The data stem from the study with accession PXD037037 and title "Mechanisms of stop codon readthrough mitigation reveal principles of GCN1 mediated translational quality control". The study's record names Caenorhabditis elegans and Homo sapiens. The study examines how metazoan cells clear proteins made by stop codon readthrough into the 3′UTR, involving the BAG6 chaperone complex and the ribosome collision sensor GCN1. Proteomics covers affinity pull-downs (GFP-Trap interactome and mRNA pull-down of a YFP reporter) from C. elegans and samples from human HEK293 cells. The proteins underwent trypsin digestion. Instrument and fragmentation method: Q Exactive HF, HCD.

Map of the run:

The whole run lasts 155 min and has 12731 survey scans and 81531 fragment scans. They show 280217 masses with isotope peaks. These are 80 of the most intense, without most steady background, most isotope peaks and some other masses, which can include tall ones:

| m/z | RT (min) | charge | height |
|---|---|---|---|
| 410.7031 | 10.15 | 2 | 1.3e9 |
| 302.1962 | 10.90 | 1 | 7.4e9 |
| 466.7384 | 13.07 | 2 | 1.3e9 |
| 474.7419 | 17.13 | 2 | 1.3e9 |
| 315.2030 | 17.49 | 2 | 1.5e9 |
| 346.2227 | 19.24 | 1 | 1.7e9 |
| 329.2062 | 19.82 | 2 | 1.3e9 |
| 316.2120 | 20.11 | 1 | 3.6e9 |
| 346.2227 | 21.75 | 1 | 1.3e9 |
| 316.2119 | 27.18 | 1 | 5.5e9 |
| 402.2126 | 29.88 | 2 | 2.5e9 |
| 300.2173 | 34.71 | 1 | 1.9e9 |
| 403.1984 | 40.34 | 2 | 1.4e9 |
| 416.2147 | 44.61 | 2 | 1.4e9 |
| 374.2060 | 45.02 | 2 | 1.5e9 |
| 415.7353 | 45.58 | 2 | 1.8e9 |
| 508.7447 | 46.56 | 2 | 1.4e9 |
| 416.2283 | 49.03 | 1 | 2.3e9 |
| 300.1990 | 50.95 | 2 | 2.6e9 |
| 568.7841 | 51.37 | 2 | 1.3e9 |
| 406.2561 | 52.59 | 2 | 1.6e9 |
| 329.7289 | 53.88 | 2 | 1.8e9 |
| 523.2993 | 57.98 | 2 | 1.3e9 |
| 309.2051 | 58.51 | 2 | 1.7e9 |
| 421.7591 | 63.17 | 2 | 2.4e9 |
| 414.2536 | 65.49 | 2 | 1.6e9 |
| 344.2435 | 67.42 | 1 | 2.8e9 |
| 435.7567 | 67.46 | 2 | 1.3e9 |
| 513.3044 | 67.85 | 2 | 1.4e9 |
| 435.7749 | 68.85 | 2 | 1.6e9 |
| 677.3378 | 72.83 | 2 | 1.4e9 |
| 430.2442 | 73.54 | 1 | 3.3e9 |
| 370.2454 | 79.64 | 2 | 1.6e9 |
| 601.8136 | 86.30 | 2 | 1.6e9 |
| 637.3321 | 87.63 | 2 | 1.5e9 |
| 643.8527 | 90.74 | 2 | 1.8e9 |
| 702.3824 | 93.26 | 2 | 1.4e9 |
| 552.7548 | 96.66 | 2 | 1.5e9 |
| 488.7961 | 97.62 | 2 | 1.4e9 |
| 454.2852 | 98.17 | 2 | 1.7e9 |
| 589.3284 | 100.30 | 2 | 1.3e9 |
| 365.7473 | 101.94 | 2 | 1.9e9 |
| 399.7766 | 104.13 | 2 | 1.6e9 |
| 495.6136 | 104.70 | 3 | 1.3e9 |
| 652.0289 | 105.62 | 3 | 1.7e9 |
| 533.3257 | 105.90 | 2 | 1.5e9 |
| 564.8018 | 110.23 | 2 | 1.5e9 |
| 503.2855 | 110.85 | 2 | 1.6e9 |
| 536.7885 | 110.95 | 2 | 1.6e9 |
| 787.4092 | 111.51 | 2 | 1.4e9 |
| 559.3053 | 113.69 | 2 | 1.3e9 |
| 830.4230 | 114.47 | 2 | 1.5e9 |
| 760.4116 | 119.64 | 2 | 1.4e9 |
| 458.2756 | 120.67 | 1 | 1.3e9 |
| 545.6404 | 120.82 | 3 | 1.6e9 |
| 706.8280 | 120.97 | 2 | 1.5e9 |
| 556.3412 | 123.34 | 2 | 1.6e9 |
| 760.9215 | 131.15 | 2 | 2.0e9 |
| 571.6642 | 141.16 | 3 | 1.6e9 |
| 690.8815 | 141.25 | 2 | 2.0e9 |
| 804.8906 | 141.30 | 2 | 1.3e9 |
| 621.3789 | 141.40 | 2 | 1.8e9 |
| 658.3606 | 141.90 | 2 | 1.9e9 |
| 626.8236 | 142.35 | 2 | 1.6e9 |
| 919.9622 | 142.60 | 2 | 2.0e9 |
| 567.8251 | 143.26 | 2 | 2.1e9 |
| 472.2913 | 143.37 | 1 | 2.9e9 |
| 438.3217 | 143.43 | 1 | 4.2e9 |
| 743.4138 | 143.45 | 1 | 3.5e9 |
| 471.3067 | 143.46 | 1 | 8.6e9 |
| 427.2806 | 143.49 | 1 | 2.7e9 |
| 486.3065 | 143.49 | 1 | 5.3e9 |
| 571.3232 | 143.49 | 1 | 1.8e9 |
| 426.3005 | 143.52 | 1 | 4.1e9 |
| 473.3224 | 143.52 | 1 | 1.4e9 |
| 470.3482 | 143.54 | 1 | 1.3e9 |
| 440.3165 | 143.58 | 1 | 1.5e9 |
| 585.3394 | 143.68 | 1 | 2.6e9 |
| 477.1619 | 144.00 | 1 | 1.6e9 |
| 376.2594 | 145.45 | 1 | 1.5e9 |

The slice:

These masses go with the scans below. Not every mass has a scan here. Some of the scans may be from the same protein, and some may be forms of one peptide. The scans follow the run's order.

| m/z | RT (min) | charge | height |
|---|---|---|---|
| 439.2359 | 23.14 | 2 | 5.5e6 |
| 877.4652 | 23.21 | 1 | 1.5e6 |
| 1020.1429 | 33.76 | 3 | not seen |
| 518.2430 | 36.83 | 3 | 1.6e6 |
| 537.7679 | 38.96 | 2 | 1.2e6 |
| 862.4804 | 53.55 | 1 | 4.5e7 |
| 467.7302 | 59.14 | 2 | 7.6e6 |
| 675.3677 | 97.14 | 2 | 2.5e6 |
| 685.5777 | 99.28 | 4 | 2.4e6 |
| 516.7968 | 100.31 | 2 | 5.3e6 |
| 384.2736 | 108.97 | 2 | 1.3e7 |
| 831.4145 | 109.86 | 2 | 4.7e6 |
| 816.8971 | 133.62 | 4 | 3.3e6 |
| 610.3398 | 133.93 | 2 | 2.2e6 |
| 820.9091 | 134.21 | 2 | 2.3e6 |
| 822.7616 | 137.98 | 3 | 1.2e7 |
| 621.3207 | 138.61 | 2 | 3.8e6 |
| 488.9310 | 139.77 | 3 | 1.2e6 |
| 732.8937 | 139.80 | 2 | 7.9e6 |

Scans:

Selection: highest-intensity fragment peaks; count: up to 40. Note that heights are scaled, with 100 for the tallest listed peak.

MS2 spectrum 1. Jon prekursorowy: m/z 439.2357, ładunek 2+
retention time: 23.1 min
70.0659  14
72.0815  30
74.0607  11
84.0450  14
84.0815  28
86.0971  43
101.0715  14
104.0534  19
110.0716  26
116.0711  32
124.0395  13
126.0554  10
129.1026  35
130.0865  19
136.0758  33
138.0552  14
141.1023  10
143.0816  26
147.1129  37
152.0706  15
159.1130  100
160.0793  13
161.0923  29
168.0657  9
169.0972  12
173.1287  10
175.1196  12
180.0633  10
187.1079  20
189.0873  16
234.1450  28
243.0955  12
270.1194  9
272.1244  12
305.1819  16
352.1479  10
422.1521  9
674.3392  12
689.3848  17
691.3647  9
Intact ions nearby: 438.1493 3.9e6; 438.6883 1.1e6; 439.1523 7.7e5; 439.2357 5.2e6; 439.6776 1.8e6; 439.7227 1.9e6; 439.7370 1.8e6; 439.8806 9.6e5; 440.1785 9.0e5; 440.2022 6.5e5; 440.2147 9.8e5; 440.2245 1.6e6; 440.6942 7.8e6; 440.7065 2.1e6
Candidates:
1. STGDVIASK | 98%
Identified fragments: 147.11: y1, 234.15: y2, 305.18: y3, 689.38: y7, 189.09: b2, 129.10: y1-H2O, 130.09: y1-NH3, 161.09: a2, 272.12: internal GDV, 72.08: imm V, 74.06: imm T, 84.08: imm K-NH3, 86.10: imm L/I

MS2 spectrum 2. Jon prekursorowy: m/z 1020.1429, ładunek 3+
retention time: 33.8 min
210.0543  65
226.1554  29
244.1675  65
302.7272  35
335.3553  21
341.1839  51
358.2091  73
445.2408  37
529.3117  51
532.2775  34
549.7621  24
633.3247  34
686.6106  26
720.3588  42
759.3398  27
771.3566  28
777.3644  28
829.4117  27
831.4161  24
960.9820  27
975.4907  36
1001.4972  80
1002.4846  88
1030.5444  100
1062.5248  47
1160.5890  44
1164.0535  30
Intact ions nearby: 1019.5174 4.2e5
Candidates: no reliable match

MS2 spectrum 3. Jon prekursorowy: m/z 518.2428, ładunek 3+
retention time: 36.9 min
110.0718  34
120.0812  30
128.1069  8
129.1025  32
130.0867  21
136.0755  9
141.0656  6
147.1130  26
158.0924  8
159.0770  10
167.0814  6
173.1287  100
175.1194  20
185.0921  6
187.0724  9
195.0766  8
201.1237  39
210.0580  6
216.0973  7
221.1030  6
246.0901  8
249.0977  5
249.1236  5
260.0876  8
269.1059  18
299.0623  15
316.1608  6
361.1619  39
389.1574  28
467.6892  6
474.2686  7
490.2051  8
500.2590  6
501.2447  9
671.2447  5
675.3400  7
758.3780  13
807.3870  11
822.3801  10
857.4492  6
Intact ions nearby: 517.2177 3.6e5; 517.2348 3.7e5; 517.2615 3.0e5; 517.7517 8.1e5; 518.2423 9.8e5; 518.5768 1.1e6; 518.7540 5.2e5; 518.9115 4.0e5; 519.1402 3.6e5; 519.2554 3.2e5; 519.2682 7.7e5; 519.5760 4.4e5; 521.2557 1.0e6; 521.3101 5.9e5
Candidates:
1. TVADMNVM[Oxidation]DEQRK | 85%
2. none of these | 15%
Identified fragments: 147.11: y1, 675.34: y5, 822.38: y6, 201.12: b2, 129.10: y1-H2O, 130.09: y1-NH3, 758.38: y6-CH4SO, 857.45: y7-CH4SO, 173.13: a2

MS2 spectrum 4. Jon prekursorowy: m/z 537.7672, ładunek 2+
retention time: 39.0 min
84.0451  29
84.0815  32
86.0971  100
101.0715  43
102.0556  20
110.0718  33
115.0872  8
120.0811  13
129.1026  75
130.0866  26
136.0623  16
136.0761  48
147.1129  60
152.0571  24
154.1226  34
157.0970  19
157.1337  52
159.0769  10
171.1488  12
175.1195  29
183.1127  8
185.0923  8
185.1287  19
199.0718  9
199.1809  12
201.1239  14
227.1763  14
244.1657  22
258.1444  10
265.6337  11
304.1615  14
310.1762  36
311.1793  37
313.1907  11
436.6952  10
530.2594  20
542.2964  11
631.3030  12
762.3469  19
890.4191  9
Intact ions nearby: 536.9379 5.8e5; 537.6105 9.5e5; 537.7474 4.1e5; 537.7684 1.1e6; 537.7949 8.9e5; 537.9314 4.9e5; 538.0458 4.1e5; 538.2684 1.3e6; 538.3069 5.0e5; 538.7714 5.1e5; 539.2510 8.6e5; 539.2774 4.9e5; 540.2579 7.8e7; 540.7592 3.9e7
Candidates:
1. LAQMTPEER | 99%
Identified fragments: 175.12: y1, 304.16: y2, 530.26: y4, 265.63: y4²⁺, 631.30: y5, 762.35: y6, 890.42: y7, 185.13: b2, 313.19: b3, 436.70: y7-H2O²⁺, 157.13: a2, 84.05: imm E-H2O, 86.10: imm L/I, 101.07: imm Q, 102.06: imm E

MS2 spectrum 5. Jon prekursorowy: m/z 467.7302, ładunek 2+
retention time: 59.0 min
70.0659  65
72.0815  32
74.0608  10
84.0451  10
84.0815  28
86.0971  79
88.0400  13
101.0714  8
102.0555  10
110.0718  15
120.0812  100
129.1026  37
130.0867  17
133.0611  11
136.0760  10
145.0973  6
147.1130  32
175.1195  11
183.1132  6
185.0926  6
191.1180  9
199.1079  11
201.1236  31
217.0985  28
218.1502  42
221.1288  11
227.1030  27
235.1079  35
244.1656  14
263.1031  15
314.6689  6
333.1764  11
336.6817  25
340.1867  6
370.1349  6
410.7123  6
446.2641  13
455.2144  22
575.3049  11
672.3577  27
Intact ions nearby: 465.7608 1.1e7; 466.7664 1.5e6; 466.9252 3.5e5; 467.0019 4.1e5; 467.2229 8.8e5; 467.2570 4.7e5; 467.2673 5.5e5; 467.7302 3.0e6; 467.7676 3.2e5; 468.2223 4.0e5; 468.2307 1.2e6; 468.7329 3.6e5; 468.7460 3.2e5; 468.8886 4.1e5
Candidates:
1. FDPELDAK | 99%
Identified fragments: 147.11: y1, 218.15: y2, 333.18: y3, 446.26: y4, 575.30: y5, 672.36: y6, 336.68: y6²⁺, 263.10: b2, 129.10: y1-H2O, 130.09: y1-NH3, 201.12: y2-NH3, 235.11: a2, 199.11: internal PE-CO, 227.10: internal PE, 340.19: internal PEL, 455.21: internal DPEL, 70.07: imm P, 84.05: imm E-H2O, 84.08: imm K-NH3, 86.10: imm L/I, 88.04: imm D, 102.06: imm E, 120.08: imm F

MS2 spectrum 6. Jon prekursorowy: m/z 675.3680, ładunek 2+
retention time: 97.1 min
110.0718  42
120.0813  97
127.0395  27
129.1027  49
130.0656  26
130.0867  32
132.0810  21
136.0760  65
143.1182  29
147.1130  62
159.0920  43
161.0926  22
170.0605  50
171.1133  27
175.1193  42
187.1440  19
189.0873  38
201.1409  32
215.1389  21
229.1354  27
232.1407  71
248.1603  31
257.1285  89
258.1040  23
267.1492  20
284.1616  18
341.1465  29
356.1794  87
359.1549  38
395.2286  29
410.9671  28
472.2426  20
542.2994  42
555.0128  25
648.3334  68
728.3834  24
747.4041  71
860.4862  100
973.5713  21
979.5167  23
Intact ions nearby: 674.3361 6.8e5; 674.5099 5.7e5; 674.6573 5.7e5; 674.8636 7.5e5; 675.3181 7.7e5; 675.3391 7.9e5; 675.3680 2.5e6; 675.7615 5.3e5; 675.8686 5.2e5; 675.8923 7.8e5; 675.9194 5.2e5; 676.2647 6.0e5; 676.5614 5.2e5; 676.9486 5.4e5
Candidates:
1. TSSTILVSTIDGR | 99%
Identified fragments: 175.12: y1, 232.14: y2, 648.33: y6, 747.40: y7, 860.49: y8, 973.57: y9, 189.09: b2, 359.15: b4-H2O, 472.24: b5-H2O, 161.09: a2

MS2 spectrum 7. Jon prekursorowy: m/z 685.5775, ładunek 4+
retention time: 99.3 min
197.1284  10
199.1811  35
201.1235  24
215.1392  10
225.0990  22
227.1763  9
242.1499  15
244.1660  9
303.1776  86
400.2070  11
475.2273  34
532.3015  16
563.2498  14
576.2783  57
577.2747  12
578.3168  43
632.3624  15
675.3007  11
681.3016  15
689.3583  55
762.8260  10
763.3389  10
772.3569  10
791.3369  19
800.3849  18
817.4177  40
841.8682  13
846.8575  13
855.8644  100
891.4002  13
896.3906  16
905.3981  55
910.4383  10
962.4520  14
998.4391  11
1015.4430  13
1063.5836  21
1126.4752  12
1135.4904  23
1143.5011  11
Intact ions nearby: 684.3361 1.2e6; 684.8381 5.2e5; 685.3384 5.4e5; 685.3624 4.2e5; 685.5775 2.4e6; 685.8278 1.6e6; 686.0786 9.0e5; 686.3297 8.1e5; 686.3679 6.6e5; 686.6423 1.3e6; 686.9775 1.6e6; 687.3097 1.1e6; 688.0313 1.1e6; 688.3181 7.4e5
Candidates:
1. HSC[Carbamidomethyl]NGTIVEHPEYGEVIQLTGDQR | 99%
Identified fragments: 303.18: y2, 475.23: y4, 576.28: y5, 689.36: y6, 817.42: y7, 225.10: b2, 998.44: b9, 1135.49: b10, 681.30: b12²⁺, 762.83: b13²⁺, 791.34: b14²⁺, 855.86: b15²⁺, 905.40: b16²⁺, 800.38: y7-NH3, 400.21: y7-H2O²⁺, 846.86: b15-H2O²⁺, 896.39: b16-H2O²⁺, 197.13: internal TI-H2O, 215.14: internal TI, 242.15: internal IQ, 675.30: internal PEYGEV

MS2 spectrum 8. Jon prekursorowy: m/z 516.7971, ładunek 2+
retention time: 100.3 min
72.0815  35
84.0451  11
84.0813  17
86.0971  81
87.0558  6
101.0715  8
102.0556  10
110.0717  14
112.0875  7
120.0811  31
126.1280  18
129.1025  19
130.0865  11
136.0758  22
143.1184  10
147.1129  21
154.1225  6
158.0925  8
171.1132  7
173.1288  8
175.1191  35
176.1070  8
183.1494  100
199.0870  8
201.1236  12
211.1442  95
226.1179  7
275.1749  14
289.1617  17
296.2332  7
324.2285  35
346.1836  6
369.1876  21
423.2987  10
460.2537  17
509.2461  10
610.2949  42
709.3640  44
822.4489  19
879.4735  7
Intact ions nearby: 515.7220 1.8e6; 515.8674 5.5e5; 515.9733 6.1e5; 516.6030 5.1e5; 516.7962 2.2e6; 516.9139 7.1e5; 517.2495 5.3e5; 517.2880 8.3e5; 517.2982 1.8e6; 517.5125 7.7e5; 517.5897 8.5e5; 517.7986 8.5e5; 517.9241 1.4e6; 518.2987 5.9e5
Candidates:
1. LPLAK[Carboxymethyl]YGGR | 65%
2. none of these | 35%
Identified fragments: 175.12: y1, 289.16: y3, 709.36: y6, 822.45: y7, 460.25: y8²⁺, 211.14: b2, 324.23: b3, 158.09: y1-NH3, 183.15: a2, 296.23: a3, 86.10: imm L/I, 112.09: imm R-NH3, 136.08: imm Y

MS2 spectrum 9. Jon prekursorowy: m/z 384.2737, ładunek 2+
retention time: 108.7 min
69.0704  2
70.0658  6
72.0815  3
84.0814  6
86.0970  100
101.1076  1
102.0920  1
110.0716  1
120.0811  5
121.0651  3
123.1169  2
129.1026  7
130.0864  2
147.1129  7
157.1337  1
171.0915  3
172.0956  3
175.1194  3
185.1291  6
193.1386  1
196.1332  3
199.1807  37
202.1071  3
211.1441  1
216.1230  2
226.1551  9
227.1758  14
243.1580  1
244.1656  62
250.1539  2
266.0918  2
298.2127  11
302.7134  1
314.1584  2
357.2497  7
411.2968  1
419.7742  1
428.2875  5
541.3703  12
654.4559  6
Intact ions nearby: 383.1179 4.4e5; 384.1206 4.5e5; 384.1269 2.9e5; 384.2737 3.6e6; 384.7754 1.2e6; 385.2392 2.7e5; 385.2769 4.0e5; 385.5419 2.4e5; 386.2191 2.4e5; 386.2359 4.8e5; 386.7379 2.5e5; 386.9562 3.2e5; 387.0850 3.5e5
Candidates:
1. ILLALPK | 99%
Identified fragments: 147.11: y1, 244.17: y2, 357.25: y3, 428.29: y4, 541.37: y5, 654.46: y6, 227.18: b2, 411.30: b4, 129.10: y1-H2O, 130.09: y1-NH3, 226.16: y2-H2O, 199.18: a2, 157.13: internal LA-CO, 185.13: internal LA, 211.14: internal LP, 298.21: internal LLA, 70.07: imm P, 84.08: imm K-NH3, 86.10: imm L/I, 101.11: imm K

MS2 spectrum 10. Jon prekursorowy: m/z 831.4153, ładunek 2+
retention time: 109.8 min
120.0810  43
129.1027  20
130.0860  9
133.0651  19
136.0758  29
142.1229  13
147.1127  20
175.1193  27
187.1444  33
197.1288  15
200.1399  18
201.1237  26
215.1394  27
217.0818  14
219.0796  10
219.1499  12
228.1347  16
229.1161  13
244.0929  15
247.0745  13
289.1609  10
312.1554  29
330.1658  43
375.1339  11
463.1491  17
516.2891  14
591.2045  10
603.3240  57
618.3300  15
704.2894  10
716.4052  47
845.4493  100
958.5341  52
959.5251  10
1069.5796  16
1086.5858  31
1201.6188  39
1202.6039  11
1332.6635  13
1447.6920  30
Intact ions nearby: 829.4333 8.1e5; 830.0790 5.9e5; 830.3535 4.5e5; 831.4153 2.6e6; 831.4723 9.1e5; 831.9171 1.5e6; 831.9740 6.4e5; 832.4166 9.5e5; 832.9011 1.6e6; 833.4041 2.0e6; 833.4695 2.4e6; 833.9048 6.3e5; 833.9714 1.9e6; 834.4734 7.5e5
Candidates:
1. ITDMDQIEISNLNR | 99%
Identified fragments: 175.12: y1, 289.16: y2, 516.29: y4, 603.32: y5, 716.41: y6, 845.45: y7, 958.53: y8, 1086.59: y9, 1201.62: y10, 1332.66: y11, 1447.69: y12, 215.14: b2, 330.17: b3, 704.29: b6, 197.13: b2-H2O, 312.16: b3-H2O, 187.14: a2, 200.14: internal NL-CO, 201.12: internal IS, 217.08: internal TD, 219.08: internal DM-CO, 228.13: internal NL, 244.09: internal DQ, 247.07: internal DM, 375.13: internal MDQ, 463.15: internal TDMD

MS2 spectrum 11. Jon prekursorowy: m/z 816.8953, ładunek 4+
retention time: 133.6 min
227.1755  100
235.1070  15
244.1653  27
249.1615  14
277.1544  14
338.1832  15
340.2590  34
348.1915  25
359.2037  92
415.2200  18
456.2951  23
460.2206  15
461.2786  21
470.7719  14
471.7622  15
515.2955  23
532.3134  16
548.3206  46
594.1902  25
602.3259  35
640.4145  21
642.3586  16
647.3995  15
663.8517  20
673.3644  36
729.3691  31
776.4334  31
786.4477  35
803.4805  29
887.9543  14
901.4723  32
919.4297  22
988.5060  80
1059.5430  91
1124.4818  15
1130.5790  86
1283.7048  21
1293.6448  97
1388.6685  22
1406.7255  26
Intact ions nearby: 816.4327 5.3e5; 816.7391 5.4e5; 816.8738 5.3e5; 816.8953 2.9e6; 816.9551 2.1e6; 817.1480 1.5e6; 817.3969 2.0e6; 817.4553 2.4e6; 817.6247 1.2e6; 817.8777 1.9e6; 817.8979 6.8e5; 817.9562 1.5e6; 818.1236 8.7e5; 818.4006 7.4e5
Candidates:
1. SLHPSVHALVLEPM[Oxidation]M[Oxidation]SDPDGEDVEVPYIR | 90%
Identified fragments: 548.32: y4, 776.43: y6, 1388.67: y12, 338.18: b3, 415.22: b8²⁺, 471.76: b9²⁺, 1283.70: b12, 642.36: b12²⁺
Looks chimeric with: LLIYAASDLASGVPSR/2 at m/z 816.95, with 227.18: b2, 340.26: b3, 359.20: y3, 515.30: y5, 602.33: y6, 673.36: y7, 786.45: y8, 901.47: y9, 988.51: y10, 1059.54: y11, 1130.58: y12, 1293.64: y13, 1406.73: y14

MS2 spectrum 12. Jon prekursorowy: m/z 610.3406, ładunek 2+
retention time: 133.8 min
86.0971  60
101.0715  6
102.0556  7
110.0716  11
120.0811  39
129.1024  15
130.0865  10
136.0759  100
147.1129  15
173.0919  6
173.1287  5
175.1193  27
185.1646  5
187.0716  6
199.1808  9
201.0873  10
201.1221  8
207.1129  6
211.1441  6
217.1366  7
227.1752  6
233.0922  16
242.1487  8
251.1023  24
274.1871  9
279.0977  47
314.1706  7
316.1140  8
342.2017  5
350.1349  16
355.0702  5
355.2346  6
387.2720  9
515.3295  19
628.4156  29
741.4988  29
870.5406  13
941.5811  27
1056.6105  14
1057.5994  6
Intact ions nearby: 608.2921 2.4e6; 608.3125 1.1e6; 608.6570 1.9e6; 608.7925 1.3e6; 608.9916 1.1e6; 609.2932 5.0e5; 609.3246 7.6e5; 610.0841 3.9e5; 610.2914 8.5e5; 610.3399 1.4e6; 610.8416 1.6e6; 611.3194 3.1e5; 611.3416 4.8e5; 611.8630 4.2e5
Candidates:
1. YDAELLQLVR | 99%
Identified fragments: 175.12: y1, 274.19: y2, 387.27: y3, 515.33: y4, 628.42: y5, 741.50: y6, 870.54: y7, 941.58: y8, 1056.61: y9, 279.10: b2, 350.13: b3, 251.10: a2, 173.09: internal AE-CO, 187.07: internal DA, 199.18: internal LL-CO, 201.09: internal AE, 227.18: internal LL, 242.15: internal LQ, 314.17: internal AEL, 316.11: internal DAE, 355.23: internal LLQ, 86.10: imm L/I, 101.07: imm Q, 102.06: imm E, 136.08: imm Y

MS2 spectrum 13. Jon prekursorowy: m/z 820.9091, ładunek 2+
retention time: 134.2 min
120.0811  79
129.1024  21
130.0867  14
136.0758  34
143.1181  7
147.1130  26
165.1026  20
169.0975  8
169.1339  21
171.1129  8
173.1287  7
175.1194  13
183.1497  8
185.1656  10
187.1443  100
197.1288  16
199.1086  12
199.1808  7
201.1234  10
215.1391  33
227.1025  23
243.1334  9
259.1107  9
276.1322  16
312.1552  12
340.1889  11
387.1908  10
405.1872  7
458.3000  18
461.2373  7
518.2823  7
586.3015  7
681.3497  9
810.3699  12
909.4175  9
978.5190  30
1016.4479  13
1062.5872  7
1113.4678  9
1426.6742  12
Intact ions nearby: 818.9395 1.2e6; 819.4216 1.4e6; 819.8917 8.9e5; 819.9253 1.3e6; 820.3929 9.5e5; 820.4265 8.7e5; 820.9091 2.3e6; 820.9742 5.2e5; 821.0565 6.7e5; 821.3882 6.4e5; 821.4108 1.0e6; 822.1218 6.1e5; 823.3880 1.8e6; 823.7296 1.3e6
Candidates:
1. TIGDFEPSLYIEEK | 90%
Identified fragments: 147.11: y1, 518.28: y4, 681.35: y5, 978.52: y8, 1426.67: y12, 215.14: b2, 387.19: b4, 129.10: y1-H2O, 130.09: y1-NH3, 197.13: b2-H2O, 187.14: a2, 143.12: internal IG-CO, 171.11: internal IG, 173.13: internal SL-CO, 199.11: internal EP-CO, 201.12: internal SL, 227.10: internal EP, 243.13: internal IE, 461.24: internal PSLY, 120.08: imm F, 136.08: imm Y

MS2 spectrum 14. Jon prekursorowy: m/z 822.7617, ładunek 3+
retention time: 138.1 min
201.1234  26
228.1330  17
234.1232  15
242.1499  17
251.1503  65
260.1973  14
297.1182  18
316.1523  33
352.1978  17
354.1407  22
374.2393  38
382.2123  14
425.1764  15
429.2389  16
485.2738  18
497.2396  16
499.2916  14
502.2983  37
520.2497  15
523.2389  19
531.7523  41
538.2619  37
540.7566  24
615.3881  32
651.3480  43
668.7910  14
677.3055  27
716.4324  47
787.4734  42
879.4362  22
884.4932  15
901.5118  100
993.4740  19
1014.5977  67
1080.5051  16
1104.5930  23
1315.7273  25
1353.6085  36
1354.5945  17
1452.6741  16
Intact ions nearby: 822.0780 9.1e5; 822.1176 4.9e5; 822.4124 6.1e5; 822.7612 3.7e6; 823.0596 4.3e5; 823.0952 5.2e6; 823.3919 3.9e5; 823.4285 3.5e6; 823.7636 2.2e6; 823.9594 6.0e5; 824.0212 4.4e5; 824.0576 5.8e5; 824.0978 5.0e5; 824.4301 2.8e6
Candidates:
1. IHTADIGGNNSASDVINATLQNIK | 99%
Identified fragments: 260.20: y2, 374.24: y3, 502.30: y4, 615.39: y5, 716.43: y6, 787.47: y7, 901.51: y8, 1014.60: y9, 1315.73: y12, 251.15: b2, 352.20: b3, 538.26: b5, 651.35: b6, 879.44: b9, 993.47: b10, 497.24: b10²⁺, 1080.51: b11, 540.76: b11²⁺, 1353.61: b14, 677.31: b14²⁺, 1452.67: b15, 485.27: y4-NH3, 884.49: y8-NH3, 499.29: y9-NH3²⁺, 520.25: b5-H2O, 531.75: b11-H2O²⁺, 668.79: b14-NH3²⁺, 228.13: internal IN, 242.15: internal LQ, 425.18: internal HTAD

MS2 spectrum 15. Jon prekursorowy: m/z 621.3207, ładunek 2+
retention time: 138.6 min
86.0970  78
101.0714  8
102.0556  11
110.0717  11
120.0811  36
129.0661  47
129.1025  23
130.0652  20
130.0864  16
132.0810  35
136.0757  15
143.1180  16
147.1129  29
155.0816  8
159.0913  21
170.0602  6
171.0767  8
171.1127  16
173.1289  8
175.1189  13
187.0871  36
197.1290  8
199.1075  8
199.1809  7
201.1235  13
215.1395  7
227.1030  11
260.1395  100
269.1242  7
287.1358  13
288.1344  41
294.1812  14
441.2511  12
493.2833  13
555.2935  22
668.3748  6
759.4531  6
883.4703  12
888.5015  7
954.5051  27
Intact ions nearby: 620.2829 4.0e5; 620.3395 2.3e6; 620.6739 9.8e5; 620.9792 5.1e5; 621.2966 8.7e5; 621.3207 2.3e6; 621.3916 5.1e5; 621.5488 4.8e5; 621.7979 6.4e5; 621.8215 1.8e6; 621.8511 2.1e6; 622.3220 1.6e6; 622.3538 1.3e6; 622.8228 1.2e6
Candidates:
1. TWANTINFFK | 99%
Identified fragments: 147.11: y1, 294.18: y2, 441.25: y3, 555.29: y4, 668.37: y5, 883.47: y7, 954.51: y8, 288.13: b2, 129.10: y1-H2O, 130.09: y1-NH3, 260.14: a2, 197.13: internal TI-H2O, 215.14: internal TI, 269.12: internal ANT-H2O, 287.14: internal ANT, 86.10: imm L/I, 120.08: imm F, 159.09: imm W

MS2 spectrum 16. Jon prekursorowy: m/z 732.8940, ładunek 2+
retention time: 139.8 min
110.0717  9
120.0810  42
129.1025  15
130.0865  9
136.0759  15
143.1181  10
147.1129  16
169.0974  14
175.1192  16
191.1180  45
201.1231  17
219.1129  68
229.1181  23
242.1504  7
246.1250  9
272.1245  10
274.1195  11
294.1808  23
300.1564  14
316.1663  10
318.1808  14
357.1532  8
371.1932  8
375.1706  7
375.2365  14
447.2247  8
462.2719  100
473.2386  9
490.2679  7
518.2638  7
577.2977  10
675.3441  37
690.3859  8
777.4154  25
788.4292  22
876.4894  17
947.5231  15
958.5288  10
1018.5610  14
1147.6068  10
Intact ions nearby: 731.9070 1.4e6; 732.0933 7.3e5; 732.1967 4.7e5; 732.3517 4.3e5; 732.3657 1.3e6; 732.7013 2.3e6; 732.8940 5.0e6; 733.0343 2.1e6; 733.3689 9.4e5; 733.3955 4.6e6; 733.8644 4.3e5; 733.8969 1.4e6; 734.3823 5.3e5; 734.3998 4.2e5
Candidates:
1. AFVEAAVSLDPAFK | 99%
Identified fragments: 147.11: y1, 294.18: y2, 462.27: y4, 577.30: y5, 690.39: y6, 777.42: y7, 876.49: y8, 947.52: y9, 1018.56: y10, 1147.61: y11, 219.11: b2, 318.18: b3, 447.22: b4, 518.26: b5, 129.10: y1-H2O, 130.09: y1-NH3, 191.12: a2, 490.27: a5, 169.10: internal PA, 201.12: internal SL, 229.12: internal VE, 242.15: internal AAV, 272.12: internal EAA, 300.16: internal VEA, 316.17: internal PAF, 371.19: internal VEAA, 120.08: imm F

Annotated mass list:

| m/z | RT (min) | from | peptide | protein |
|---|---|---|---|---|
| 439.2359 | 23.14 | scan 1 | STGDVIASK | PDZ domain-containing protein (Q19823) |
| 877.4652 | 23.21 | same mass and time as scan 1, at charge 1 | STGDVIASK | PDZ domain-containing protein (Q19823) |
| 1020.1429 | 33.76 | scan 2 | unknown | - |
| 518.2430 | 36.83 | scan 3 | TVADMNVM[Oxidation]DEQRK | nucb-1 |
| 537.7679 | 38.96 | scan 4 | LAQMTPEER | nucb-1 |
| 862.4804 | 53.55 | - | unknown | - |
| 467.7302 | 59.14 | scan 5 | FDPELDAK | chp-1 |
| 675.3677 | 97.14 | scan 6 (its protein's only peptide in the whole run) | TSSTILVSTIDGR | ire-1 (rests on one peptide) |
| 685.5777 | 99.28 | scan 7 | HSC[Carbamidomethyl]NGTIVEHPEYGEVIQLTGDQR | eif-1 |
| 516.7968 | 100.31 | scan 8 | LPLAK[Carboxymethyl]YGGR (uncertain) | idhg-2, if the peptide is right |
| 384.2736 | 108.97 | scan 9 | ILLALPK | PDZ domain-containing protein (Q19823) |
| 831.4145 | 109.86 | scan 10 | ITDMDQIEISNLNR | uba-1 |
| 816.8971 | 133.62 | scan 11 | SLHPSVHALVLEPM[Oxidation]M[Oxidation]SDPDGEDVEVPYIR | uba-1 |
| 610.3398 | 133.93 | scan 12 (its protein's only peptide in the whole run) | YDAELLQLVR | acp-5 (rests on one peptide) |
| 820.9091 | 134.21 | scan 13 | TIGDFEPSLYIEEK | ego-1 |
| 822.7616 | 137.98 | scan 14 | IHTADIGGNNSASDVINATLQNIK | idhg-2 |
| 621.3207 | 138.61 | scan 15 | TWANTINFFK | C31H5.6 |
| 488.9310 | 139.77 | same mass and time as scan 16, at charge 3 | AFVEAAVSLDPAFK | asns-2 |
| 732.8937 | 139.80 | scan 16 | AFVEAAVSLDPAFK | asns-2 |

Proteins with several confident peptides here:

- Scans 1 and 9: 2 peptides of PDZ domain-containing protein (CELE_F26F4.2, Q19823). These scans cover residues 25-31 and 51-59 of its 181 residues.
- Scans 3 and 4: 2 peptides of NUCleoBindin homolog (nucb-1, Q8MQ51). These scans cover residues 174-186 and 204-212 of its 467 residues.
- Scans 10 and 11: 2 peptides of E1 ubiquitin-activating enzyme (uba-1, Q27481). These scans cover residues 551-564 and 1082-1110 of its 1113 residues.